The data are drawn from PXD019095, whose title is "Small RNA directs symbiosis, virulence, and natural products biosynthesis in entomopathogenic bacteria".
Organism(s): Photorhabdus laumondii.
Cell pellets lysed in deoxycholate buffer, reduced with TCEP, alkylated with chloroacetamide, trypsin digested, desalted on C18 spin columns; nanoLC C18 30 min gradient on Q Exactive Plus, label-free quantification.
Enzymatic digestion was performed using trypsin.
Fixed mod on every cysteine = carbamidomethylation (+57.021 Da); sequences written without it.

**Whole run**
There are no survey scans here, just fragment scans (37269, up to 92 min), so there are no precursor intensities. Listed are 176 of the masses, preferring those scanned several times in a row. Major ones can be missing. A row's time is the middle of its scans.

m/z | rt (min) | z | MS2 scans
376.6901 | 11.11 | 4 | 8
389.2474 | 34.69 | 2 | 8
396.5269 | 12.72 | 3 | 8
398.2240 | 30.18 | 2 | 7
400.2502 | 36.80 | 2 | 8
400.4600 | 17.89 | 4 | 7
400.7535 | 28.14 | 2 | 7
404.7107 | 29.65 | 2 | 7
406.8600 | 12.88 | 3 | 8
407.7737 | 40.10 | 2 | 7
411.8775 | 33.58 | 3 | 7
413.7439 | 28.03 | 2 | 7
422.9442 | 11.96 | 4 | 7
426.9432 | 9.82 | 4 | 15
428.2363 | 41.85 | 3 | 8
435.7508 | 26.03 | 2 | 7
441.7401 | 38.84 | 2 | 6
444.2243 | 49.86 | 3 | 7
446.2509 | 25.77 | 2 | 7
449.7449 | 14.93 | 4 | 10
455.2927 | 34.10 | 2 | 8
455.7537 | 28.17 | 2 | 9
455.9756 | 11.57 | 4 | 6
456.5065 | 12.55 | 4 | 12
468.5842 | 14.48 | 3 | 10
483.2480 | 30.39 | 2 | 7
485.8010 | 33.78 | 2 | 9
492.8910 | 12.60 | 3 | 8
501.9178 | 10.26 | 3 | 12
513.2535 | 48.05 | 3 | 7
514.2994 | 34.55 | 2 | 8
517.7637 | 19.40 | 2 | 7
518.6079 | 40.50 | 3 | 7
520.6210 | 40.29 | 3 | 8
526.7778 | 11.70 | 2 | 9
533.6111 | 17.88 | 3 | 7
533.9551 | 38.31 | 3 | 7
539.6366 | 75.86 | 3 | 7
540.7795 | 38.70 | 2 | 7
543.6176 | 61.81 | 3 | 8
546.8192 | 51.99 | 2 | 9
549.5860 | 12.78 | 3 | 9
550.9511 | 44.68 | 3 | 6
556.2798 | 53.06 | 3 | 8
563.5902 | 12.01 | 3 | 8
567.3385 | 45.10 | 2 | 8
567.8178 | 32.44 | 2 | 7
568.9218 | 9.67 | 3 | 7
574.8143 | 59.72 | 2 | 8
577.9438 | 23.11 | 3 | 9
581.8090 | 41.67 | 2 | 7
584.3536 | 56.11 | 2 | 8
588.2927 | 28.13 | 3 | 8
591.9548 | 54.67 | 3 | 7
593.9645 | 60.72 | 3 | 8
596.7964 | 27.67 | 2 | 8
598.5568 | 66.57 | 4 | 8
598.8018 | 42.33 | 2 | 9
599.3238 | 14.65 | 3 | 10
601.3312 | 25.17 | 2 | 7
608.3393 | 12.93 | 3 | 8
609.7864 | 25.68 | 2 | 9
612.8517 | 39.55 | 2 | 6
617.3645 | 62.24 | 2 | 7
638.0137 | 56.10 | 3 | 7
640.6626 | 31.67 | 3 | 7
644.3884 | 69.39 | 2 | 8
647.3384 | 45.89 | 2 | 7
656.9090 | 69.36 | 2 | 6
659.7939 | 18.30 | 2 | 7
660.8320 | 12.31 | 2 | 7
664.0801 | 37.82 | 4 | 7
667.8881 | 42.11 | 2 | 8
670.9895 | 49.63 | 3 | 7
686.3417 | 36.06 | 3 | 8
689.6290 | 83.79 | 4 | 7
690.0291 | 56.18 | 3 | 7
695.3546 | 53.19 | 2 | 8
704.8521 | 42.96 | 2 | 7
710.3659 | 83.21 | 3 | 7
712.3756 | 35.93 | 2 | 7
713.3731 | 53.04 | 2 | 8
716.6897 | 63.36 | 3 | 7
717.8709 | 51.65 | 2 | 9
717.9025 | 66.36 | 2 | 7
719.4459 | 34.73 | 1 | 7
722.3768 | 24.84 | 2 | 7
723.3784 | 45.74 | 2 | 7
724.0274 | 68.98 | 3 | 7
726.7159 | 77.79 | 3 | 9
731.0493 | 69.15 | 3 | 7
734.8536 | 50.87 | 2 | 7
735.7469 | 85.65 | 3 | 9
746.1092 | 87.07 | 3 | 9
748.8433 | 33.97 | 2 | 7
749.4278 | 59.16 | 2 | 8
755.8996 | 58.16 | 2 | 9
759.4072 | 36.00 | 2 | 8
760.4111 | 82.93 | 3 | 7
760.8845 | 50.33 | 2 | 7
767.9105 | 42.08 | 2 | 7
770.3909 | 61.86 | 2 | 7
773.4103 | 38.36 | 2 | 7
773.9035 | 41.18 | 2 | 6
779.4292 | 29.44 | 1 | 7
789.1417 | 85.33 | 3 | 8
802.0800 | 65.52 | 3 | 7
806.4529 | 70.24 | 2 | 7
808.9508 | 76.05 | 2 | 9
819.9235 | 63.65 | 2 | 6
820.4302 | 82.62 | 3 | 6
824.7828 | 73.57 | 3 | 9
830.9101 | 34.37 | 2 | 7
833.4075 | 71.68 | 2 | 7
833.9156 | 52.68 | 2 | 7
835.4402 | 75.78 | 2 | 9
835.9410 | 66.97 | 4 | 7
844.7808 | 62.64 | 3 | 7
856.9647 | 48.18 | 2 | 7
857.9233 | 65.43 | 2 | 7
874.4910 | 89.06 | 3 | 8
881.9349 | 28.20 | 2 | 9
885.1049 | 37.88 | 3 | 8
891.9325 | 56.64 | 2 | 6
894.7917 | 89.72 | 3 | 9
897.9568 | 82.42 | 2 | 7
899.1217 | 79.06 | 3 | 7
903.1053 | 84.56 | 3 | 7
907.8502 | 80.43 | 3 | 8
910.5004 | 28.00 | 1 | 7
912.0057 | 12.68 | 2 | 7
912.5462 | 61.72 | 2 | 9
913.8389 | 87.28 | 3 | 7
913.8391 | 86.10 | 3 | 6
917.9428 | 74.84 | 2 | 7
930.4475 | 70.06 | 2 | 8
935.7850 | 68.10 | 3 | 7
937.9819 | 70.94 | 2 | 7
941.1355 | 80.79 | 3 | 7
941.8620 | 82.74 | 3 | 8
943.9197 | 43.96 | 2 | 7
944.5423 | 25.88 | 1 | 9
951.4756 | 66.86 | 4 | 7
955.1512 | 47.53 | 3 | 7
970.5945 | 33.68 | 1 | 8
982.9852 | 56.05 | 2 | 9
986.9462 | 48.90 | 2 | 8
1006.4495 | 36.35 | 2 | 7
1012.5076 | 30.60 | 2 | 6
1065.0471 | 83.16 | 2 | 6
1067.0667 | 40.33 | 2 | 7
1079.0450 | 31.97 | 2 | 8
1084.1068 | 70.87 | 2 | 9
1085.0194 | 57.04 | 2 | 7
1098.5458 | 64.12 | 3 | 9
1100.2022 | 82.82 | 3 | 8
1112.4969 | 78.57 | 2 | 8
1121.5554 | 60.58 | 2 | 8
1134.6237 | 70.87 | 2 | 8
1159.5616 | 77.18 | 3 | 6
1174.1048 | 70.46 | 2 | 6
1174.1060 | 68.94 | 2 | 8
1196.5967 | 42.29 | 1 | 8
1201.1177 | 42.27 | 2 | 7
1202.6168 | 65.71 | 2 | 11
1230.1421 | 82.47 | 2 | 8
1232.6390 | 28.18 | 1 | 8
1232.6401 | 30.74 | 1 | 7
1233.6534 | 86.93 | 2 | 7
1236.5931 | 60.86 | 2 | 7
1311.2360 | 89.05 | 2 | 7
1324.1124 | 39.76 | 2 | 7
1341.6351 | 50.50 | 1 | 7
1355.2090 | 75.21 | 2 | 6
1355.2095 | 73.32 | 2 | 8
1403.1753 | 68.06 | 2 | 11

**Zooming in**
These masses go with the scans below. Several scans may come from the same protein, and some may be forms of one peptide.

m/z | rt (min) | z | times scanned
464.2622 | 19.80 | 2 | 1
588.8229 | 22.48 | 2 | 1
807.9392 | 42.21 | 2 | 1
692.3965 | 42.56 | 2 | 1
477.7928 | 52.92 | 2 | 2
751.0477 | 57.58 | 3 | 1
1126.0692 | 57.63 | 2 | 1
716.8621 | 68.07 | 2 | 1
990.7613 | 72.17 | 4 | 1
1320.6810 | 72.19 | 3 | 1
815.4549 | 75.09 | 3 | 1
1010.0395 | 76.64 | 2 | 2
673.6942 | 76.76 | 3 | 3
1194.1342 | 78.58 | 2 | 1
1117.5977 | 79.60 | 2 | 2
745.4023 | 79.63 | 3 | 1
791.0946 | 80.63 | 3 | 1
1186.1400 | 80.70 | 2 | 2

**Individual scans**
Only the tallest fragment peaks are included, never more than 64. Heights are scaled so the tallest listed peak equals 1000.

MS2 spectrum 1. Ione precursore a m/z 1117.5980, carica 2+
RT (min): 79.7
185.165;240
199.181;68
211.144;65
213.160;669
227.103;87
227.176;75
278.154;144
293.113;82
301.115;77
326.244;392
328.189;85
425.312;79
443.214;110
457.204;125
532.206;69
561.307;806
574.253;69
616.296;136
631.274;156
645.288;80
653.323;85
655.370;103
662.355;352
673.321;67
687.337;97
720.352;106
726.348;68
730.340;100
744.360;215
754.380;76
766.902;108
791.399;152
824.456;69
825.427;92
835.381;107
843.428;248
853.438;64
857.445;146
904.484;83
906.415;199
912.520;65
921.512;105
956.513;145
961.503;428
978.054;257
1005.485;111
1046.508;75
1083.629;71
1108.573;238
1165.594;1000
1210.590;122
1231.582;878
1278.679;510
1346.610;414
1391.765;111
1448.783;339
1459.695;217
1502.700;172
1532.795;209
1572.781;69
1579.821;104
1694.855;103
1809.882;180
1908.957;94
Interpreted peaks: y2 +MK 278.154, y5 +PSV 561.307, y6 +T 662.355, y7 +E 791.399, y8 +L 904.484, y9 +G 961.503, y10 +F 1108.573, y11 +G 1165.594, y12 +L 1278.679, y13 +L 1391.765, y14 +G 1448.783, y15 +M 1579.821, y16 +D 1694.855, y17 +D 1809.882, y18 +V 1908.957, b2 +VL 213.160, b3 +I 326.244, b4 +V 425.312, b6 +DD 655.370, b8 +MG 843.428, b9 +L 956.513, a2 185.165, int(LI-CO) 199.181, int(LI) 227.176, int(IVD) 328.189, int(IVDD) 443.214
First choice: VLIVDDMGLLGFGLETPSVMK
Est. probability: 99%
Other candidates: nothing close

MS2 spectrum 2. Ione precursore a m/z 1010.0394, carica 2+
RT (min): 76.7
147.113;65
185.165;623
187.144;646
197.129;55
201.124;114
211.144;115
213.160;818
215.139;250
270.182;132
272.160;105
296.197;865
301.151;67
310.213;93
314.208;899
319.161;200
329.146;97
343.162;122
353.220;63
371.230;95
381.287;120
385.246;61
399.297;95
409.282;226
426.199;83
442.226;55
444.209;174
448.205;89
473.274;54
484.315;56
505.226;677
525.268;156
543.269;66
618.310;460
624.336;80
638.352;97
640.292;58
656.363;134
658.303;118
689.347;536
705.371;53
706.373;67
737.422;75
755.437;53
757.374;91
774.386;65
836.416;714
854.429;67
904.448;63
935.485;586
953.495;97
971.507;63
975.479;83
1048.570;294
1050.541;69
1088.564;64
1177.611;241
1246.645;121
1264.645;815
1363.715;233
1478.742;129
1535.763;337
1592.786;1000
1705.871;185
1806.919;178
Interpreted peaks: y1 +K 147.113, y3 +GD 319.161, y4 +E 448.205, y5 +G 505.226, y6 +L 618.310, y7 +A 689.347, y8 +F 836.416, y9 +V 935.485, y10 +I 1048.570, y11 +E 1177.611, y12 +S 1264.645, y13 +V 1363.715, y14 +D 1478.742, y15 +G 1535.763, y16 +G 1592.786, y17 +I 1705.871, y18 +T 1806.919, y19²⁺ +V 953.495, b2 +IV 213.160, b3 +T 314.208, b5 +IG 484.315, b7 +GD 656.363, b8 +V 755.437, b10 +SE 971.507, y3-H2O 301.151, y12-H2O 1246.645, b3-H2O 296.197, b4-H2O 409.282, b7-H2O 638.352, b8-H2O 737.422, a2 185.165, int(TI-CO) 187.144, int(TI-H2O) 197.129, int(VT) 201.124, int(TI) 215.139, int(TIG) 272.160, int(GGDV) 329.146, int(IGGD) 343.162, int(VTIG) 371.230
First choice: IVTIGGDVSEIVFALGEGDK
Est. probability: 99%
Other candidates: nothing close

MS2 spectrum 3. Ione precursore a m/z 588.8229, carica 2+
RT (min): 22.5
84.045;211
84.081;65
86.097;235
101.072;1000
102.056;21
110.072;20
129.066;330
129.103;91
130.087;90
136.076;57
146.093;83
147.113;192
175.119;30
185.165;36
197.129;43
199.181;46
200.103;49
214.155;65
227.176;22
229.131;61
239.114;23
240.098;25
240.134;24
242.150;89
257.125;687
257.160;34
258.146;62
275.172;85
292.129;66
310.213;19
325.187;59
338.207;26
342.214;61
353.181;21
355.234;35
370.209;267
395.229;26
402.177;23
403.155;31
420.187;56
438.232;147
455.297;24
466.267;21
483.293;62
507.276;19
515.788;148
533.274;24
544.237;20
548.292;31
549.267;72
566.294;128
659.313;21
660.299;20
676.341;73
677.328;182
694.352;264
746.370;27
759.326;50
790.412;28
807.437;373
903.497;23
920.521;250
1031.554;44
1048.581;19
Interpreted peaks: y1 +K 147.113, y2 +Q 275.172, y3 +Y 438.232, y4 +Q 566.294, y5 +Q 694.352, y6 +I 807.437, y7 +L 920.521, y8 +Q 1048.581, b2 +GA 129.066, b3 +Q 257.125, b4 +L 370.209, b5 +I 483.293, y1-H2O 129.103, y1-NH3 130.087, y2-H2O 257.160, y2-NH3 258.146, y4-H2O 548.292, y4-NH3 549.267, y5-NH3 677.328, y6-NH3 790.412, y7-NH3 903.497, y8-NH3 1031.554, b3-H2O 239.114, b3-NH3 240.098, b4-NH3 353.181, b5-NH3 466.267, a2 101.072, a3 229.131, a4 342.214, a5 455.297, int(LI-CO) 199.181, int(AQ) 200.103, int(QL-CO) 214.155, int(LI) 227.176, int(QL) 242.150, int(QY) 292.129, int(QLI) 355.234, int(QQY) 420.187, int(IQQY) 533.274, imm Q-NH3 84.045, imm K-NH3 84.081, imm L/I 86.097, imm Y 136.076
First choice: GAQLIQQYQK
Est. probability: 99%
Other candidates: nothing close

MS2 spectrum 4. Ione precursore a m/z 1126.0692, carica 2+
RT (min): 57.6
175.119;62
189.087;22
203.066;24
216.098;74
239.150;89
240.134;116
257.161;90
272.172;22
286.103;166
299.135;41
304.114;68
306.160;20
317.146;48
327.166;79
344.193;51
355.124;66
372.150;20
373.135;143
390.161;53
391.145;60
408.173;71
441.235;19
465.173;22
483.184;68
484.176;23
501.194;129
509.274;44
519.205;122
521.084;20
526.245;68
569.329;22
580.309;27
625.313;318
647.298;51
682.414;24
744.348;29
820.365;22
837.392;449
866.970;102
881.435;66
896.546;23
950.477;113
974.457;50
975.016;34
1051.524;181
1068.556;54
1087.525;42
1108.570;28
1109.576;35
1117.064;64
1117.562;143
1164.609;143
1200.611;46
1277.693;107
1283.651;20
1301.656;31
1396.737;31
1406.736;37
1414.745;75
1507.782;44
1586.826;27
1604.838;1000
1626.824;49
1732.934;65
Interpreted peaks: y1 +R 175.119, y2 +M 306.160, y4 +GY 526.245, y5 +V 625.313, y7 +PD 837.392, y8 +L 950.477, y9 +T 1051.524, y10 +L 1164.609, y11 +L 1277.693, y12 +E 1406.736, y13 +T 1507.782, y14 +P 1604.838, y15 +K 1732.934, y15²⁺ 866.970, y19²⁺ 1068.556, b2 +DS 203.066, b3 +T 304.114, b4 +S 391.145, b5 +Q 519.205, b6 +K 647.298, b7 +P 744.348, b10 +TEL 1087.525, b11 +L 1200.611, b12 +T 1301.656, b13 +L 1414.745, b15 +PD 1626.824, y7-NH3 820.365, y14-H2O 1586.826, b3-H2O 286.103, b4-H2O 373.135, b5-H2O 501.194, b12-H2O 1283.651, b13-H2O 1396.737, precursor-H2O²⁺ 1117.064, precursor-NH3²⁺ 1117.562, int(ST) 189.087, int(SQ) 216.098, int(QK) 257.161, int(TSQ-H2O) 299.135, int(TSQ) 317.146, int(SQK) 344.193, int(PTEL) 441.235
First choice: DSTSQKPTELLTLPDVGYMR
Est. probability: 99%
Other candidates: nothing close

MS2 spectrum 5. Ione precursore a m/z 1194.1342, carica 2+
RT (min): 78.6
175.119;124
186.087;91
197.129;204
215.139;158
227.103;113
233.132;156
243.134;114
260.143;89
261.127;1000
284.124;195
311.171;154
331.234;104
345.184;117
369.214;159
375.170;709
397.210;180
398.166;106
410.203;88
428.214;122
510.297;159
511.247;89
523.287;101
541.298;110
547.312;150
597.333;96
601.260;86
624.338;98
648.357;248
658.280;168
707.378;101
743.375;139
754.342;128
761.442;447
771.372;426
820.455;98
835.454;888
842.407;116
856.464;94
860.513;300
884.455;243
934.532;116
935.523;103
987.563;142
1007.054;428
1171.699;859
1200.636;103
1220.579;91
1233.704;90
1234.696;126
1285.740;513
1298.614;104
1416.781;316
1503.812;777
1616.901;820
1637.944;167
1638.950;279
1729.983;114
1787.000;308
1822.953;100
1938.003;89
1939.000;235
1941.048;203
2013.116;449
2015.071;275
Interpreted peaks: y3 +LAK 331.234, y5 +SE 547.312, y6 +T 648.357, y7 +L 761.442, y8 +V 860.513, y11 +PTL 1171.699, y12 +N 1285.740, y13 +M 1416.781, y14 +S 1503.812, y15 +L 1616.901, y16 +I 1729.983, y17 +G 1787.000, y19²⁺ +PE 1007.054, b2 +M(ox)L 261.127, b3 +N 375.170, b7 771.372, b8 +L 884.455, b2-CH4SO 197.129, b3-CH4SO 311.171, b7-CH4SO 707.378, b7-NH3 754.342, b8-CH4SO 820.455, b17-H2O 1822.953, a2 233.132, a7 743.375, a8 856.464, int(TL) 215.139, int(PE) 227.103, int(EL) 243.134, int(PEG) 284.124, int(PEGI) 397.210, int(NPEG) 398.166, int(PEGIL) 510.297, int(PEGILS) 597.333
First choice: M(ox)LNPEGILSMNPTLVLTSELAK
Est. probability: 99%
Other candidates: nothing close

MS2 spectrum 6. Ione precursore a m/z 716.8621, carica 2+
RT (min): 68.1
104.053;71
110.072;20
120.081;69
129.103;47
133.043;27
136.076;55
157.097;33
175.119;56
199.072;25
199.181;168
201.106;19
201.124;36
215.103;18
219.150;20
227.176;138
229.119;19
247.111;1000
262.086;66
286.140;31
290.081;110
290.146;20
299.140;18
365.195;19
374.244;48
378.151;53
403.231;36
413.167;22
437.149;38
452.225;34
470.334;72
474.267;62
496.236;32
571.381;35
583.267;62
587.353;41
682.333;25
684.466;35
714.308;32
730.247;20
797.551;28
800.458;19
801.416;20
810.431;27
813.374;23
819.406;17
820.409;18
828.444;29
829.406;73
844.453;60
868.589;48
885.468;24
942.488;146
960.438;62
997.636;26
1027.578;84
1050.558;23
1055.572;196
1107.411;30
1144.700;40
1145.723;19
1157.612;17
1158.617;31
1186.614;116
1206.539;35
Interpreted peaks: y2 +PM 247.111, y3 +M 378.151, y11 1206.539, b2 +IL 227.176, b3 +F 374.244, b7 828.444, b8 +G 885.468, b9 +G 942.488, b10 +I 1055.572, b11 +M 1186.614, b7-H2O 810.431, a2 199.181, a7 800.458, a10 1027.578, a11 1158.617, int(HGGI) 365.195, int(MSHG) 413.167, imm M 104.053, imm H 110.072, imm F 120.081
First choice: ILFVMSHGGIMPM
Est. probability: 99%
Other candidates: nothing close

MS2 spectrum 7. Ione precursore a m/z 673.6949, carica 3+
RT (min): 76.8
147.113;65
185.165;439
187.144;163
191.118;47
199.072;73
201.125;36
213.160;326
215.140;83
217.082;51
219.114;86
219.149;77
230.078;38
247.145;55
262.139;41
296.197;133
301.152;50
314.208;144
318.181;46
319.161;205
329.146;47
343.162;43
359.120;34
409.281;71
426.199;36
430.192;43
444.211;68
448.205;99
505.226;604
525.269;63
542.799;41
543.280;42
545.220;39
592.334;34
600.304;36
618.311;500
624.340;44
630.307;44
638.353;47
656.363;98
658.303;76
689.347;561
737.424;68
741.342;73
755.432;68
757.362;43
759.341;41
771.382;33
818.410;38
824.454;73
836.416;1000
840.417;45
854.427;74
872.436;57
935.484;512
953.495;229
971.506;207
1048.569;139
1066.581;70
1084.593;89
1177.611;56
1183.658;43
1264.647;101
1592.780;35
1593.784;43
The same neutral mass as scan 2, at another charge and at about the same time. The peaks in common include scan 2's y7, y8, y9, y10, y11, y12, y16 and y19²⁺.
Interpreted peaks: y1 +K 147.113, y2 +D 262.139, y3 +G 319.161, y4 +E 448.205, y5 +G 505.226, y6 +L 618.311, y7 +A 689.347, y8 +F 836.416, y9 +V 935.484, y10 +I 1048.569, y11 +E 1177.611, y12 +S 1264.647, y16 1592.780, y19²⁺ +VTI 953.495, b2 +IV 213.160, b3 +T 314.208, b7 656.363, b8 +V 755.432, b10 +SE 971.506, b11 +I 1084.593, b12 +V 1183.658, y3-H2O 301.152, y4-H2O 430.192, y6-H2O 600.304, y8-H2O 818.410, b3-H2O 296.197, b4-H2O 409.281, b7-H2O 638.353, b8-H2O 737.424, b9-H2O 824.454, b11-H2O 1066.581, a2 185.165, int(TI-CO) 187.144, int(FA-CO) 191.118, int(SE-H2O) 199.072, int(VT) 201.125, int(TI) 215.140, int(SE) 217.082, int(FA) 219.114, int(VF-CO) 219.149, int(GGD) 230.078, int(VF) 247.145, int(VFA) 318.181, int(GGDV) 329.146, int(IGGD) 343.162, int(GEGD) 359.120, y16 13C 1593.784
First choice: IVTIGGDVSEIVFALGEGDK
Est. probability: 99%
Other candidates: nothing close

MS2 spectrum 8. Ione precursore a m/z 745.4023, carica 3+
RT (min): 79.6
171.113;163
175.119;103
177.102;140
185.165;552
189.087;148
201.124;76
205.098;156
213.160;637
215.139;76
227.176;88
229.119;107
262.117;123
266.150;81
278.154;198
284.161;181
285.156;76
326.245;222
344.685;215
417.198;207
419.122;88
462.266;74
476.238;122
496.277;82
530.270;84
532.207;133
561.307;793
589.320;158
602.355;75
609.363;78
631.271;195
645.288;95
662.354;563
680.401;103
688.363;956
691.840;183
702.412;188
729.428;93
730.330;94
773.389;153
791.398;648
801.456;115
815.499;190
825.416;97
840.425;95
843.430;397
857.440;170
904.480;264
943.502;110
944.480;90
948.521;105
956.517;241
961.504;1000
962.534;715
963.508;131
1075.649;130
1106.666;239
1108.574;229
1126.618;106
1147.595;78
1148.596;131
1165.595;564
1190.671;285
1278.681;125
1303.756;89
Same neutral mass as scan 1, at another charge and at about the same time. Recurring here: that scan's y5, y6, y7, y8, y9, y10, y11 and y12.
Interpreted peaks: y2 +MK 278.154, y5 +PSV 561.307, y6 +T 662.354, y7 +E 791.398, y8 +L 904.480, y9 +G 961.504, y10 +F 1108.574, y11 +G 1165.595, y12 +L 1278.681, b2 +VL 213.160, b3 +I 326.245, b8 843.430, b9 +L 956.517, b11 +LG 1126.618, y7-H2O 773.389, y9-H2O 943.502, y9-NH3 944.480, b8-H2O 825.416, a2 185.165, int(GL) 171.113, int(GF-CO) 177.102, int(GF) 205.098, int(LI) 227.176, int(GFG) 262.117, int(PSV-H2O) 266.150, int(PSV) 284.161, int(DDMG) 419.122
First choice: VLIVDDMGLLGFGLETPSVMK
Est. probability: 99%
Other candidates: nothing close

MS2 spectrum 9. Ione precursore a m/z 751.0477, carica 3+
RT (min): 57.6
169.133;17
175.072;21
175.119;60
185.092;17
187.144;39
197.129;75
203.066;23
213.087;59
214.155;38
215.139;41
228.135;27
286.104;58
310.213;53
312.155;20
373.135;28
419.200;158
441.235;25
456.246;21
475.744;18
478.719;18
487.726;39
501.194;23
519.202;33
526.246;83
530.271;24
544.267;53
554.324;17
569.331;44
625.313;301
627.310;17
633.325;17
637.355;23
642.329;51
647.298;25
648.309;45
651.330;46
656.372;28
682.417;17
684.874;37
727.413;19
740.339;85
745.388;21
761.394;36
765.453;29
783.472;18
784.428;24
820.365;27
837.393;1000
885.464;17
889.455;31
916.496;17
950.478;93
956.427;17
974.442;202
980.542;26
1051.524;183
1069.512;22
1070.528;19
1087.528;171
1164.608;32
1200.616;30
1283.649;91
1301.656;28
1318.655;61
Same neutral mass as scan 4, in a different charge state and at about the same time. Recurring here: scan 4's b12, y1, y4, y5, y7, y8, y9 and y10.
Interpreted peaks: y1 +R 175.119, y4 +GYM 526.246, y5 +V 625.313, y6 +D 740.339, y7 +P 837.393, y7²⁺ 419.200, y8 +L 950.478, y8²⁺ 475.744, y9 +T 1051.524, y10 +L 1164.608, b2 +DS 203.066, b5 +TSQ 519.202, b6 +K 647.298, b9 +PTE 974.442, b9²⁺ 487.726, b10 +L 1087.528, b10²⁺ 544.267, b11 +L 1200.616, b12 +T 1301.656, b12²⁺ 651.330, y7-NH3 820.365, b3-H2O 286.104, b4-H2O 373.135, b5-H2O 501.194, b9-H2O 956.427, b9-H2O²⁺ 478.719, b10-H2O 1069.512, b12-H2O 1283.649, b12-H2O²⁺ 642.329, a2 175.072, int(PD-CO) 185.092, int(LT-CO) 187.144, int(LT-H2O) 197.129, int(PD) 213.087, int(LT) 215.139, int(PDV) 312.155, int(PTEL) 441.235, int(KPTE) 456.246, int(PTELL) 554.324, b10-H2O 13C 1070.528
First choice: DSTSQKPTELLTLPDVGYMR
Est. probability: 99%
Other candidates: nothing close

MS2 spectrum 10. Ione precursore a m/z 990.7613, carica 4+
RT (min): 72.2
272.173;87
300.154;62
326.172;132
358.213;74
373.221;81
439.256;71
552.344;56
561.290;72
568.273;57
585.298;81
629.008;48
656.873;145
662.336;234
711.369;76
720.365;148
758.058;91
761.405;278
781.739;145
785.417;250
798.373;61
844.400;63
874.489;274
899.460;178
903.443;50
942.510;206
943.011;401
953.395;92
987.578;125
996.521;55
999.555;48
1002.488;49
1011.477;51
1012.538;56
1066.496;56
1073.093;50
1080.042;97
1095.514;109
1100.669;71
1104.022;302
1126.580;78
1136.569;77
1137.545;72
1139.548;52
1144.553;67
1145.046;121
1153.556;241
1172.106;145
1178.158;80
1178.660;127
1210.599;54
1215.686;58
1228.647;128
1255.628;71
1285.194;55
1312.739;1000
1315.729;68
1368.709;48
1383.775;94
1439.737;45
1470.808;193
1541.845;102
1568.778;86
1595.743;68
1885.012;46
Interpreted peaks: y5 561.290, y6 +T 662.336, y7 +V 761.405, y8 +L 874.489, y9 +L 987.578, y11 +DL 1215.686, y12 +P 1312.739, y12²⁺ 656.873, y13 +A 1383.775, y14 +S 1470.808, y15 +A 1541.845, b7 585.298, b9 +MQ 844.400, b15 1595.743, b15²⁺ 798.373, b17²⁺ +PL 903.443, b21²⁺ 1104.022, b22²⁺ +V 1153.556, b7-NH3 568.273, b20-H2O²⁺ 1066.496, b21-NH3²⁺ 1095.514, b22-NH3²⁺ 1145.046, int(PDL) 326.172, int(PDLL) 439.256, int(PDLLL) 552.344
First choice: AVGATNAMQGFNNYRPLSQEGVIASAPDLLLVTEDGIK
Est. probability: 90%
Other candidates: nothing close

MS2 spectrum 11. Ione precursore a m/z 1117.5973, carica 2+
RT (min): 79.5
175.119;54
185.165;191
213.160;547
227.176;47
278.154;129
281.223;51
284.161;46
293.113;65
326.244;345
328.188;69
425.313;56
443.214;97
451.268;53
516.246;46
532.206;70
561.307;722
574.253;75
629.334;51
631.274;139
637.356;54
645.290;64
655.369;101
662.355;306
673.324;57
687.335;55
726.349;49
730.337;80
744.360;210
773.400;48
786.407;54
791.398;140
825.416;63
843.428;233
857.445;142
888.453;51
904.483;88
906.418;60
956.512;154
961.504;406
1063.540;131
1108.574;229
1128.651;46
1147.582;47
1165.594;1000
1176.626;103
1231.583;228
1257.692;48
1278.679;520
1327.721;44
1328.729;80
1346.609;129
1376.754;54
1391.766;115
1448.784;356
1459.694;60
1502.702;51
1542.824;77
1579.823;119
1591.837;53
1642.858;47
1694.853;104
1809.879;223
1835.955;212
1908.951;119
The same precursor as scan 1 and at about the same time. Shared peaks include scan 1's y11, y12, y13, y14, y15, y16, y17 and y18.
Interpreted peaks: y2 +MK 278.154, y5 +PSV 561.307, y6 +T 662.355, y7 +E 791.398, y8 +L 904.483, y9 +G 961.504, y10 +F 1108.574, y11 +G 1165.594, y12 +L 1278.679, y13 +L 1391.766, y14 +G 1448.784, y15 +M 1579.823, y16 +D 1694.853, y17 +D 1809.879, y18 +V 1908.951, b2 +VL 213.160, b3 +I 326.244, b4 +V 425.313, b6 +DD 655.369, b7 +M 786.407, b8 +G 843.428, b9 +L 956.512, y11-H2O 1147.582, b6-H2O 637.356, b8-H2O 825.416, a2 185.165, int(LI) 227.176, int(PSV) 284.161, int(IVD) 328.188, int(IVDD) 443.214
First choice: VLIVDDMGLLGFGLETPSVMK
Est. probability: 99%
Other candidates: nothing close

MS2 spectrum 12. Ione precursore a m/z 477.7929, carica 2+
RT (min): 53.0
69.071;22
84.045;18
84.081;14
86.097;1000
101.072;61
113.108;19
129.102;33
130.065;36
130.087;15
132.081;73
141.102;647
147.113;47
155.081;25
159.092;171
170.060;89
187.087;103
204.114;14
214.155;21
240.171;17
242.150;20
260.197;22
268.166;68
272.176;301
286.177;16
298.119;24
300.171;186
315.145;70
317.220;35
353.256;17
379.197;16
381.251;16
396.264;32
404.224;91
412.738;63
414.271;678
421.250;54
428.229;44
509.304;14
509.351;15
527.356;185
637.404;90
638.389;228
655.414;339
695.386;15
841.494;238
Interpreted peaks: y1 +K 147.113, y2 +L 260.197, y3 +G 317.220, y4 +P 414.271, y5 +L 527.356, y6 +Q 655.414, y7 +W 841.494, y7²⁺ 421.250, b2 +IW 300.171, b3 +Q 428.229, b6 +LPG 695.386, y1-H2O 129.102, y1-NH3 130.087, y4-H2O 396.264, y7-NH3²⁺ 412.738, a2 272.176, int(PG) 155.081, int(QL-CO) 214.155, int(QL) 242.150, int(LPG) 268.166, int(WQ) 315.145, int(LPGL) 381.251, imm Q-NH3 84.045, imm K-NH3 84.081, imm L/I 86.097, imm Q 101.072, imm W 159.092
First choice: IWQLPGLK
Est. probability: 99%
Other candidates: nothing close

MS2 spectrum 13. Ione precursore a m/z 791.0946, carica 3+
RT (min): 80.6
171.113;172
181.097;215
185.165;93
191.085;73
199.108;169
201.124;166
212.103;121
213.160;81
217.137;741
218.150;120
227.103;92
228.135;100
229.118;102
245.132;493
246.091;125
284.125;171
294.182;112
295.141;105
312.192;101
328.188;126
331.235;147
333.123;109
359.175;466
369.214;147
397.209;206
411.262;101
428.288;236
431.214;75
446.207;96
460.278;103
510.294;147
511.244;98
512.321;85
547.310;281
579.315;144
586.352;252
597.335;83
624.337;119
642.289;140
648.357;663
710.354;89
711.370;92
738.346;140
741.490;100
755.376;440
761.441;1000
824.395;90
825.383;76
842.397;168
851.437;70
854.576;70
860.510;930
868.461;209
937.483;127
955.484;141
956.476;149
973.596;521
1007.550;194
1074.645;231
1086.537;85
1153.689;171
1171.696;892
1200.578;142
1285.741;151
Compared with scan 5, this peptide measures about 15.99 Da lighter. The peaks in common include scan 5's y3, y5, y6, y7, y8, y11 and y12. Moved by the same mass: scan 5's b2 to 245.132, b3 to 359.175, b7 to 755.376, b8 to 868.461.
Interpreted peaks: y2 +AK 218.150, y3 +L 331.235, y4 +E 460.278, y5 +S 547.310, y6 +T 648.357, y7 +L 761.441, y8 +V 860.510, y9 +L 973.596, y10 +T 1074.645, y11 +P 1171.696, y11²⁺ 586.352, y12 +N 1285.741, b2 +ML 245.132, b3 +N 359.175, b6 +PEG 642.289, b7 +I 755.376, b8 +L 868.461, b10 +SM 1086.537, b11 +N 1200.578, y2-NH3 201.124, y11-H2O 1153.689, b7-NH3 738.346, b8-NH3 851.437, b9-H2O 937.483, a2 217.137, int(GI) 171.113, int(PT-H2O) 181.097, int(LV-CO) 185.165, int(PT) 199.108, int(NP) 212.103, int(LV) 213.160, int(PE) 227.103, int(LN) 228.135, int(MN) 246.091, int(PEG) 284.125, int(PTL-H2O) 294.182, int(PTL) 312.192, int(SMN) 333.123, int(PEGI) 397.209, int(PTLV) 411.262, int(LTSE) 431.214, int(LSMN) 446.207, int(PEGIL) 510.294
First choice: MLNPEGILSMNPTLVLTSELAK
Est. probability: 99%
Other candidates: nothing close

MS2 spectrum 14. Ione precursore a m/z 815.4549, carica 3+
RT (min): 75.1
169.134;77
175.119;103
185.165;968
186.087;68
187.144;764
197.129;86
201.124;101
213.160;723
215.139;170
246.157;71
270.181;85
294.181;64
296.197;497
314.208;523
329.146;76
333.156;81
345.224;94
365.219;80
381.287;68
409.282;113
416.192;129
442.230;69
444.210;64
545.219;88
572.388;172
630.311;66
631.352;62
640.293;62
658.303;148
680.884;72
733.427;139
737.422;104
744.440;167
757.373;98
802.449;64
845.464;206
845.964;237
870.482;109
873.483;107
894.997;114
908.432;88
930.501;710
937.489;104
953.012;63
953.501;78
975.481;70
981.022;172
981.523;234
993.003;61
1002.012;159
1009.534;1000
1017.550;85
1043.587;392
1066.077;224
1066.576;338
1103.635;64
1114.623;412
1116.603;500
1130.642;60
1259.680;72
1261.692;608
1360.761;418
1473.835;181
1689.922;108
Compared with scan 2, the neutral mass is about 425.28 Da heavier. The peaks in common include that scan's b2 and b3. Moved by the same mass: scan 2's y1 to 572.388 (y5 here), y3 to 744.440 (y7 here), y4 to 873.483 (y8 here), y5 to 930.501 (y9 here), y6 to 1043.587 (y10 here).
Interpreted peaks: y1 +R 175.119, y2 +A 246.157, y3 +V 345.224, y5 +KV 572.388, y7 +GD 744.440, y8 +E 873.483, y9 +G 930.501, y10 +L 1043.587, y11 +A 1114.623, y12 +F 1261.692, y12²⁺ 631.352, y13 +V 1360.761, y13²⁺ 680.884, y14 +I 1473.835, y14²⁺ 737.422, y16 +SE 1689.922, y16²⁺ 845.464, y17²⁺ +V 894.997, y19²⁺ +GD 981.022, y20²⁺ +G 1009.534, y21²⁺ +I 1066.077, y22²⁺ +T 1116.603, b2 +IV 213.160, b3 +T 314.208, b3-H2O 296.197, b4-H2O 409.282, b10-H2O 953.501, b11-H2O 1066.576, a2 185.165, int(TI-CO) 187.144, int(TI-H2O) 197.129, int(VT) 201.124, int(TI) 215.139, int(VVA) 270.181, int(GGDV) 329.146, y16²⁺ 13C 845.964, y19²⁺ 13C 981.523
First choice: IVTIGGDVSEIVFALGEGDKVVAR
Est. probability: 99%
Other candidates: nothing close

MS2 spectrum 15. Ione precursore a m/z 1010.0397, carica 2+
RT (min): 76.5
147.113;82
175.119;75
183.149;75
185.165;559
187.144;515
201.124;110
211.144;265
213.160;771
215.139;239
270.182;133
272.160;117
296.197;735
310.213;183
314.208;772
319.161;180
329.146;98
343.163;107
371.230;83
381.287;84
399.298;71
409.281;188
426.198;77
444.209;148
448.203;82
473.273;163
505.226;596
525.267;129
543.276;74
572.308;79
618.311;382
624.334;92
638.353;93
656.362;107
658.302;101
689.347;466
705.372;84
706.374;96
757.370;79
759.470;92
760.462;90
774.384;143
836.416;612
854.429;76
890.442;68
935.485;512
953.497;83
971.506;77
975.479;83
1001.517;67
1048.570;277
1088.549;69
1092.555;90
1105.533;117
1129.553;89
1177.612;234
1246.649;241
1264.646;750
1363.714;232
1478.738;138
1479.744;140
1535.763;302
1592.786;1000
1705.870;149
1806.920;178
Same precursor as scan 2 and at about the same time. Shared peaks include scan 2's y12, y13, y14, y15, y16, y17, y18 and y19²⁺.
Interpreted peaks: y1 +K 147.113, y3 +GD 319.161, y4 +E 448.203, y5 +G 505.226, y6 +L 618.311, y7 +A 689.347, y8 +F 836.416, y9 +V 935.485, y10 +I 1048.570, y11 +E 1177.612, y12 +S 1264.646, y13 +V 1363.714, y14 +D 1478.738, y15 +G 1535.763, y16 +G 1592.786, y17 +I 1705.870, y18 +T 1806.920, y19²⁺ +V 953.497, b2 +IV 213.160, b3 +T 314.208, b7 656.362, b10 +VSE 971.506, b3-H2O 296.197, b4-H2O 409.281, b7-H2O 638.353, a2 185.165, precursor-NH3²⁺ 1001.517, int(TI-CO) 187.144, int(VT) 201.124, int(TI) 215.139, int(TIG) 272.160, int(GGDV) 329.146, int(IGGD) 343.163, int(VTIG) 371.230, y14 13C 1479.744
First choice: IVTIGGDVSEIVFALGEGDK
Est. probability: 99%
Other candidates: nothing close

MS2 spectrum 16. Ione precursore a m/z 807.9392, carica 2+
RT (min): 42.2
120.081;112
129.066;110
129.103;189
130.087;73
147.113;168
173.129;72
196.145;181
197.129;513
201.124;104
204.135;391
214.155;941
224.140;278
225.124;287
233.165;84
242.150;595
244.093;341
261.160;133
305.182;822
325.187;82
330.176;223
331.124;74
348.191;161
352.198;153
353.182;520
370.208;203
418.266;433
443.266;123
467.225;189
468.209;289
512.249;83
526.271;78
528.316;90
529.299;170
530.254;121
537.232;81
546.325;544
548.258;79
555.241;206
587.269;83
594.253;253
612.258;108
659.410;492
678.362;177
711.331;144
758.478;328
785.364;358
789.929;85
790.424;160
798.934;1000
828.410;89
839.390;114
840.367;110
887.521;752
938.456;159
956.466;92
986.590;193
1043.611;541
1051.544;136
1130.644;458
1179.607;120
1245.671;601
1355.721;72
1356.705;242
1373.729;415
Interpreted peaks: y1 +K 147.113, y2 +G 204.135, y3 +T 305.182, y4 +I 418.266, y5 +Q 546.325, y6 +I 659.410, y7 +V 758.478, y8 +E 887.521, y9 +V 986.590, y10 +G 1043.611, y11 +S 1130.644, y12 +D 1245.671, y13 +Q 1373.729, b2 +QL 242.150, b3 +Q 370.208, b9 956.466, y1-H2O 129.103, y1-NH3 130.087, y5-H2O 528.316, y5-NH3 529.299, y13-H2O 1355.721, y13-NH3 1356.705, y13-H2O²⁺ 678.362, b2-H2O 224.140, b2-NH3 225.124, b3-H2O 352.198, b3-NH3 353.182, b4-H2O 467.225, b4-NH3 468.209, b5-NH3 555.241, b6-NH3 612.258, b7-NH3 711.331, b8-H2O 839.390, b8-NH3 840.367, b9-H2O 938.456, b10-H2O 1051.544, b11-H2O 1179.607, a2 214.155, precursor-H2O²⁺ 798.934, int(QD) 244.093, int(QDS) 331.124
First choice: QLQDSGVEVIQITGK
Est. probability: 99%
Other candidates: nothing close

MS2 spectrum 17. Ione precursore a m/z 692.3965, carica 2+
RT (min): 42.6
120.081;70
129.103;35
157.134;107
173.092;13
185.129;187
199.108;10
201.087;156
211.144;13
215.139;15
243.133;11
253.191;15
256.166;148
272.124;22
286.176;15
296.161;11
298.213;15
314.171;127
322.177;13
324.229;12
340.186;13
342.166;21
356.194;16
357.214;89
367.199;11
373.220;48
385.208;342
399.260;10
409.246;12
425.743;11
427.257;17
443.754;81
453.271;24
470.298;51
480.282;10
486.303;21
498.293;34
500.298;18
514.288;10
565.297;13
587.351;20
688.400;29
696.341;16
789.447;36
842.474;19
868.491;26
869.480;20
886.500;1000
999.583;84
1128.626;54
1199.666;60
Interpreted peaks: y3 +PTR 373.220, y4 +L 486.303, y5 +T 587.351, y6 +T 688.400, y7 +T 789.447, y8 +P 886.500, y8²⁺ 443.754, y9 +I 999.583, y9²⁺ 500.298, y10 +E 1128.626, y11 +A 1199.666, b2 +AL 185.129, b3 +A 256.166, b4 +E 385.208, b5 +I 498.293, y3-NH3 356.194, y8-H2O 868.491, y8-NH3 869.480, b4-H2O 367.199, b5-H2O 480.282, a2 157.134, a4 357.214, a5 470.298, int(AE-CO) 173.092, int(PT) 199.108, int(AE) 201.087, int(IP) 211.144, int(TL) 215.139, int(EI) 243.133, int(LAE-H2O) 296.161, int(LAE) 314.171, int(EIP-H2O) 322.177, int(EIP) 340.186, int(LAEI) 427.257, int(PTTTL) 514.288
First choice: ALAEIPTTTLPTR
Est. probability: 99%
Other candidates: nothing close

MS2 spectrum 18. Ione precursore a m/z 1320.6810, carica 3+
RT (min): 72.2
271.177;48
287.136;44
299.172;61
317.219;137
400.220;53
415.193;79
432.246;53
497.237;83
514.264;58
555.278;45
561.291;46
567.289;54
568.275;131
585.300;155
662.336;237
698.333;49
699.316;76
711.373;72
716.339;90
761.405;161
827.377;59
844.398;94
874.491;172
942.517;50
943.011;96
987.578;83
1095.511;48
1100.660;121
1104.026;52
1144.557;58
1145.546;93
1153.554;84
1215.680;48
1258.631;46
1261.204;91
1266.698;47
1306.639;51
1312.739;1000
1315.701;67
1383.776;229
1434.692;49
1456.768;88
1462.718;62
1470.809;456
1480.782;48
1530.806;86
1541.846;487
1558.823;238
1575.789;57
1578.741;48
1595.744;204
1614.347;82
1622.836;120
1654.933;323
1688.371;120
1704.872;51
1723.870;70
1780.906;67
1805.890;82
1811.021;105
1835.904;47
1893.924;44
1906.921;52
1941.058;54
Same neutral mass as scan 10, at another charge and at about the same time. The peaks in common include that scan's y7, y8, y9, y11, y12, y13, y14 and y15.
Interpreted peaks: y3 +GIK 317.219, y4 +D 432.246, y5 +E 561.291, y6 +T 662.336, y7 +V 761.405, y8 +L 874.491, y9 +L 987.578, y10 +L 1100.660, y11 +D 1215.680, y12 +P 1312.739, y13 +A 1383.776, y14 +S 1470.809, y15 +A 1541.846, y16 +I 1654.933, y18 +GV 1811.021, y24²⁺ 1261.204, y27²⁺ +NNY 1456.768, y29²⁺ +GF 1558.823, y30²⁺ +Q 1622.836, y31²⁺ +M 1688.371, y33²⁺ +NA 1780.906, b4 299.172, b5 +T 400.220, b6 +N 514.264, b7 +A 585.300, b8 +M 716.339, b9 +Q 844.398, b15 1595.744, b17 +PL 1805.890, b21²⁺ 1104.026, b22²⁺ +V 1153.554, y30-NH3²⁺ 1614.347, b6-NH3 497.237, b7-H2O 567.289, b7-NH3 568.275, b8-H2O 698.333, b8-NH3 699.316, b9-NH3 827.377, b21-NH3²⁺ 1095.511, a4 271.177, int(ATN) 287.136, int(PLSQE) 555.278
First choice: AVGATNAMQGFNNYRPLSQEGVIASAPDLLLVTEDGIK
Est. probability: 99%
Other candidates: nothing close

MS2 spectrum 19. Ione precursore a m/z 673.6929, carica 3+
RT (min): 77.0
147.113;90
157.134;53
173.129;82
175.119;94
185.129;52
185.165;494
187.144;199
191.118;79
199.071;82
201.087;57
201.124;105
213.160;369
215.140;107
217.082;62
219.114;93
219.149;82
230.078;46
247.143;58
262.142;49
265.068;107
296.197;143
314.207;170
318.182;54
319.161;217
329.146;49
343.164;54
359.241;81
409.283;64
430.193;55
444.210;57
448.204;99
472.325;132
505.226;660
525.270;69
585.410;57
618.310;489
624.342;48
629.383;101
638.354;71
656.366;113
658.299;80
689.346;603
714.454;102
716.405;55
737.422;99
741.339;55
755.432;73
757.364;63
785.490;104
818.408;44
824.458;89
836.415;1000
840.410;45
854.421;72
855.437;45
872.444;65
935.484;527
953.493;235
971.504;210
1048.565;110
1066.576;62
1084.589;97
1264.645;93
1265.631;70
The same precursor as scan 7 and at about the same time. Shared peaks include scan 7's y5, y6, y7, y8, y9, y10, y12 and y19²⁺.
Interpreted peaks: y1 +K 147.113, y2 +D 262.142, y3 +G 319.161, y4 +E 448.204, y5 +G 505.226, y6 +L 618.310, y7 +A 689.346, y8 +F 836.415, y9 +V 935.484, y10 +I 1048.565, y12 +SE 1264.645, y19²⁺ 953.493, b2 +IV 213.160, b3 +T 314.207, b7 656.366, b8 +V 755.432, b10 +SE 971.504, b11 +I 1084.589, y4-H2O 430.193, y8-H2O 818.408, b3-H2O 296.197, b4-H2O 409.283, b7-H2O 638.354, b8-H2O 737.422, b9-H2O 824.458, b11-H2O 1066.576, a2 185.165, int(AL-CO) 157.134, int(VT-CO) 173.129, int(AL) 185.129, int(TI-CO) 187.144, int(FA-CO) 191.118, int(SE-H2O) 199.071, int(VT) 201.124, int(TI) 215.140, int(SE) 217.082, int(FA) 219.114, int(VF-CO) 219.149, int(GGD) 230.078, int(VF) 247.143, int(VFA) 318.182, int(GGDV) 329.146, int(IGGD) 343.164, y12 13C 1265.631
First choice: IVTIGGDVSEIVFALGEGDK
Est. probability: 99%
Other candidates: nothing close

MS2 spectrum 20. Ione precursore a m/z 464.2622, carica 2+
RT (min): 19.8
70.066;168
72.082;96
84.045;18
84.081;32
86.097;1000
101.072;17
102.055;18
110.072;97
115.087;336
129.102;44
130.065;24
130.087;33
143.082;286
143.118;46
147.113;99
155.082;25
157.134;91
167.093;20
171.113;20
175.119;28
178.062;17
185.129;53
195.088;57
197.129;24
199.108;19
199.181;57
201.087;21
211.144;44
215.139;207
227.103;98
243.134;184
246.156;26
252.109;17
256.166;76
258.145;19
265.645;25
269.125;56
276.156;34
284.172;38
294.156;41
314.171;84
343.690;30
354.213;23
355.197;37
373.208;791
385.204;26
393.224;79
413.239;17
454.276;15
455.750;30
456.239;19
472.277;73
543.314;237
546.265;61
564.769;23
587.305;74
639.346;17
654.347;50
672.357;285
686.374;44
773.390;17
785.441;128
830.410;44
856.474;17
Interpreted peaks: y1 +K 147.113, y2 +E 276.156, y3 +P 373.208, y4 +V 472.277, y5 +A 543.314, y6 +E 672.357, y7 +L 785.441, y7²⁺ 393.224, y8 +A 856.474, b2 +AA 143.082, b3 +L 256.166, b4 +E 385.204, y1-H2O 129.102, y1-NH3 130.087, y2-H2O 258.145, y3-H2O 355.197, y6-H2O 654.347, a2 115.087, precursor-NH3²⁺ 455.750, int(AV-CO) 143.118, int(AL-CO) 157.134, int(AV) 171.113, int(AL) 185.129, int(VP) 197.129, int(PE-CO) 199.108, int(EA) 201.087, int(LE-CO) 215.139, int(PE) 227.103, int(LE) 243.134, int(ALE) 314.171, int(LEAV) 413.239, imm P 70.066, imm V 72.082, imm E-H2O 84.045, imm K-NH3 84.081, imm L/I 86.097, imm E 102.055
First choice: AALEAVPEK
Est. probability: 99%
Other candidates: nothing close

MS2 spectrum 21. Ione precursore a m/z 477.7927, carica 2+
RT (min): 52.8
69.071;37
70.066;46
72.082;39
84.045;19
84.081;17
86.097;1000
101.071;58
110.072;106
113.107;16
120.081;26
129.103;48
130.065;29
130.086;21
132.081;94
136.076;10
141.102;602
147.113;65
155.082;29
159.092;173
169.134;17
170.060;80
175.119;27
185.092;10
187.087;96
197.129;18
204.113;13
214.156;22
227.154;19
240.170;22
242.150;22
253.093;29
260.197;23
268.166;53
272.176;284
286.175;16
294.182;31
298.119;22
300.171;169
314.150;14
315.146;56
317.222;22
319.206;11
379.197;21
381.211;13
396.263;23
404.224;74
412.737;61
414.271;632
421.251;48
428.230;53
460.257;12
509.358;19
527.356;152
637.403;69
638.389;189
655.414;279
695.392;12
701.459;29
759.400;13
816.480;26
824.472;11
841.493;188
The same precursor as scan 12 and at about the same time. The peaks in common include scan 12's y1, y2, y3, y4, y5, y6, y7 and y7²⁺.
Interpreted peaks: y1 +K 147.113, y2 +L 260.197, y3 +G 317.222, y4 +P 414.271, y5 +L 527.356, y6 +Q 655.414, y7 +W 841.493, y7²⁺ 421.251, b2 +IW 300.171, b3 +Q 428.230, b6 +LPG 695.392, y1-H2O 129.103, y1-NH3 130.086, y4-H2O 396.263, y7-NH3 824.472, y7-NH3²⁺ 412.737, a2 272.176, int(PG) 155.082, int(QL-CO) 214.156, int(QL) 242.150, int(LPG) 268.166, int(WQ) 315.146, imm P 70.066, imm Q-NH3 84.045, imm K-NH3 84.081, imm L/I 86.097, imm Q 101.071, imm W 159.092
First choice: IWQLPGLK
Est. probability: 99%
Other candidates: nothing close

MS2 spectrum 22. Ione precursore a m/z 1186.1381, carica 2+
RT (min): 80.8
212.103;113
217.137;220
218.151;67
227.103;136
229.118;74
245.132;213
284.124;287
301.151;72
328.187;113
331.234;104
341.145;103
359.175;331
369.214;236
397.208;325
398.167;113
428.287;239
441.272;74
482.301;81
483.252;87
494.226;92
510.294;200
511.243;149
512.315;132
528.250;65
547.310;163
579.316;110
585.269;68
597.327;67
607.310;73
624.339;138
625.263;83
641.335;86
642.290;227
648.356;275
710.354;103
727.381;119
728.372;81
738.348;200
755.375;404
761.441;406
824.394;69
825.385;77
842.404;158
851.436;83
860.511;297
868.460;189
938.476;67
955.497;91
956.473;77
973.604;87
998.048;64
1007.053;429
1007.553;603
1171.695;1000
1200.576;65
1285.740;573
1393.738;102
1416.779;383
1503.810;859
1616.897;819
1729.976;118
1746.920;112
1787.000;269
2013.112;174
The same neutral mass as scan 13, in a different charge state and at about the same time. Recurring here: scan 13's y2, y3, y5, y6, y7, y8, y11 and y12.
Interpreted peaks: y2 +AK 218.151, y3 +L 331.234, y5 +SE 547.310, y6 +T 648.356, y7 +L 761.441, y8 +V 860.511, y11 +PTL 1171.695, y12 +N 1285.740, y13 +M 1416.779, y14 +S 1503.810, y15 +L 1616.897, y16 +I 1729.976, y17 +G 1787.000, y19 +PE 2013.112, y19²⁺ 1007.053, b2 +ML 245.132, b3 +N 359.175, b5 +PE 585.269, b6 +G 642.290, b7 +I 755.375, b8 +L 868.460, b9 +S 955.497, b11 +MN 1200.576, y19-H2O²⁺ 998.048, b6-NH3 625.263, b7-NH3 738.348, b8-NH3 851.436, a2 217.137, a7 727.381, int(NP) 212.103, int(PE) 227.103, int(PEG) 284.124, int(NPE) 341.145, int(PEGI) 397.208, int(NPEG) 398.167, int(PEGIL) 510.294, int(PEGILS) 597.327, a7 13C 728.372, y19²⁺ 13C 1007.553
First choice: MLNPEGILSMNPTLVLTSELAK
Est. probability: 99%
Other candidates: nothing close

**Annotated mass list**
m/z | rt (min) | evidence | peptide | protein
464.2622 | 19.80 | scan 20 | AALEAVPEK | ABC transporter substrate-binding protein (A0A6L9JFC8)
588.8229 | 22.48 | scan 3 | GAQLIQQYQK | ABC transporter substrate-binding protein (A0A6L9JFC8)
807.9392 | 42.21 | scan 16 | QLQDSGVEVIQITGK | ABC transporter substrate-binding protein (A0A6L9JFC8)
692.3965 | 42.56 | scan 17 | ALAEIPTTTLPTR | ABC transporter substrate-binding protein (A0A6L9JFC8)
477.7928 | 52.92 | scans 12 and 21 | IWQLPGLK | ABC transporter substrate-binding protein (A0A6L9JFC8)
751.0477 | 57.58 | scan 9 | DSTSQKPTELLTLPDVGYMR | ABC transporter substrate-binding protein (A0A6L9JFC8)
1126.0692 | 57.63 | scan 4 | DSTSQKPTELLTLPDVGYMR | ABC transporter substrate-binding protein (A0A6L9JFC8)
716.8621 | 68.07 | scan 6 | ILFVMSHGGIMPM | ABC transporter substrate-binding protein (A0A6L9JFC8)
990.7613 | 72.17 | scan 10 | AVGATNAMQGFNNYRPLSQEGVIASAPDLLLVTEDGIK | ABC transporter substrate-binding protein (A0A6L9JFC8)
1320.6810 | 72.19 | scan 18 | AVGATNAMQGFNNYRPLSQEGVIASAPDLLLVTEDGIK | ABC transporter substrate-binding protein (A0A6L9JFC8)
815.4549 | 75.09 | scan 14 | IVTIGGDVSEIVFALGEGDKVVAR | ABC transporter substrate-binding protein (A0A6L9JFC8)
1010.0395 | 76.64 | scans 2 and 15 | IVTIGGDVSEIVFALGEGDK | ABC transporter substrate-binding protein (A0A6L9JFC8)
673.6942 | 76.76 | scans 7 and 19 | IVTIGGDVSEIVFALGEGDK | ABC transporter substrate-binding protein (A0A6L9JFC8)
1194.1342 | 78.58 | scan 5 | M(ox)LNPEGILSMNPTLVLTSELAK | ABC transporter substrate-binding protein (A0A6L9JFC8)
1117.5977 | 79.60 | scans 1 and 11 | VLIVDDMGLLGFGLETPSVMK | ABC transporter substrate-binding protein (A0A6L9JFC8)
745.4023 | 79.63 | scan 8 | VLIVDDMGLLGFGLETPSVMK | ABC transporter substrate-binding protein (A0A6L9JFC8)
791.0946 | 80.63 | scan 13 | MLNPEGILSMNPTLVLTSELAK | ABC transporter substrate-binding protein (A0A6L9JFC8)
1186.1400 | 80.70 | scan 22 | MLNPEGILSMNPTLVLTSELAK | ABC transporter substrate-binding protein (A0A6L9JFC8)

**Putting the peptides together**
- Scans 1, 2, 3, 4, 5, 6, 7, 8, 9, 10, 11, 12, 13, 14, 15, 16, 17, 18, 19, 20, 21 and 22: 12 peptides of ABC transporter substrate-binding protein (GPY51_01920, A0A6L9JFC8). These scans cover residues 22-87, 94-117, 131-166, 180-217, 225-232 and 242-262 of its 272 residues.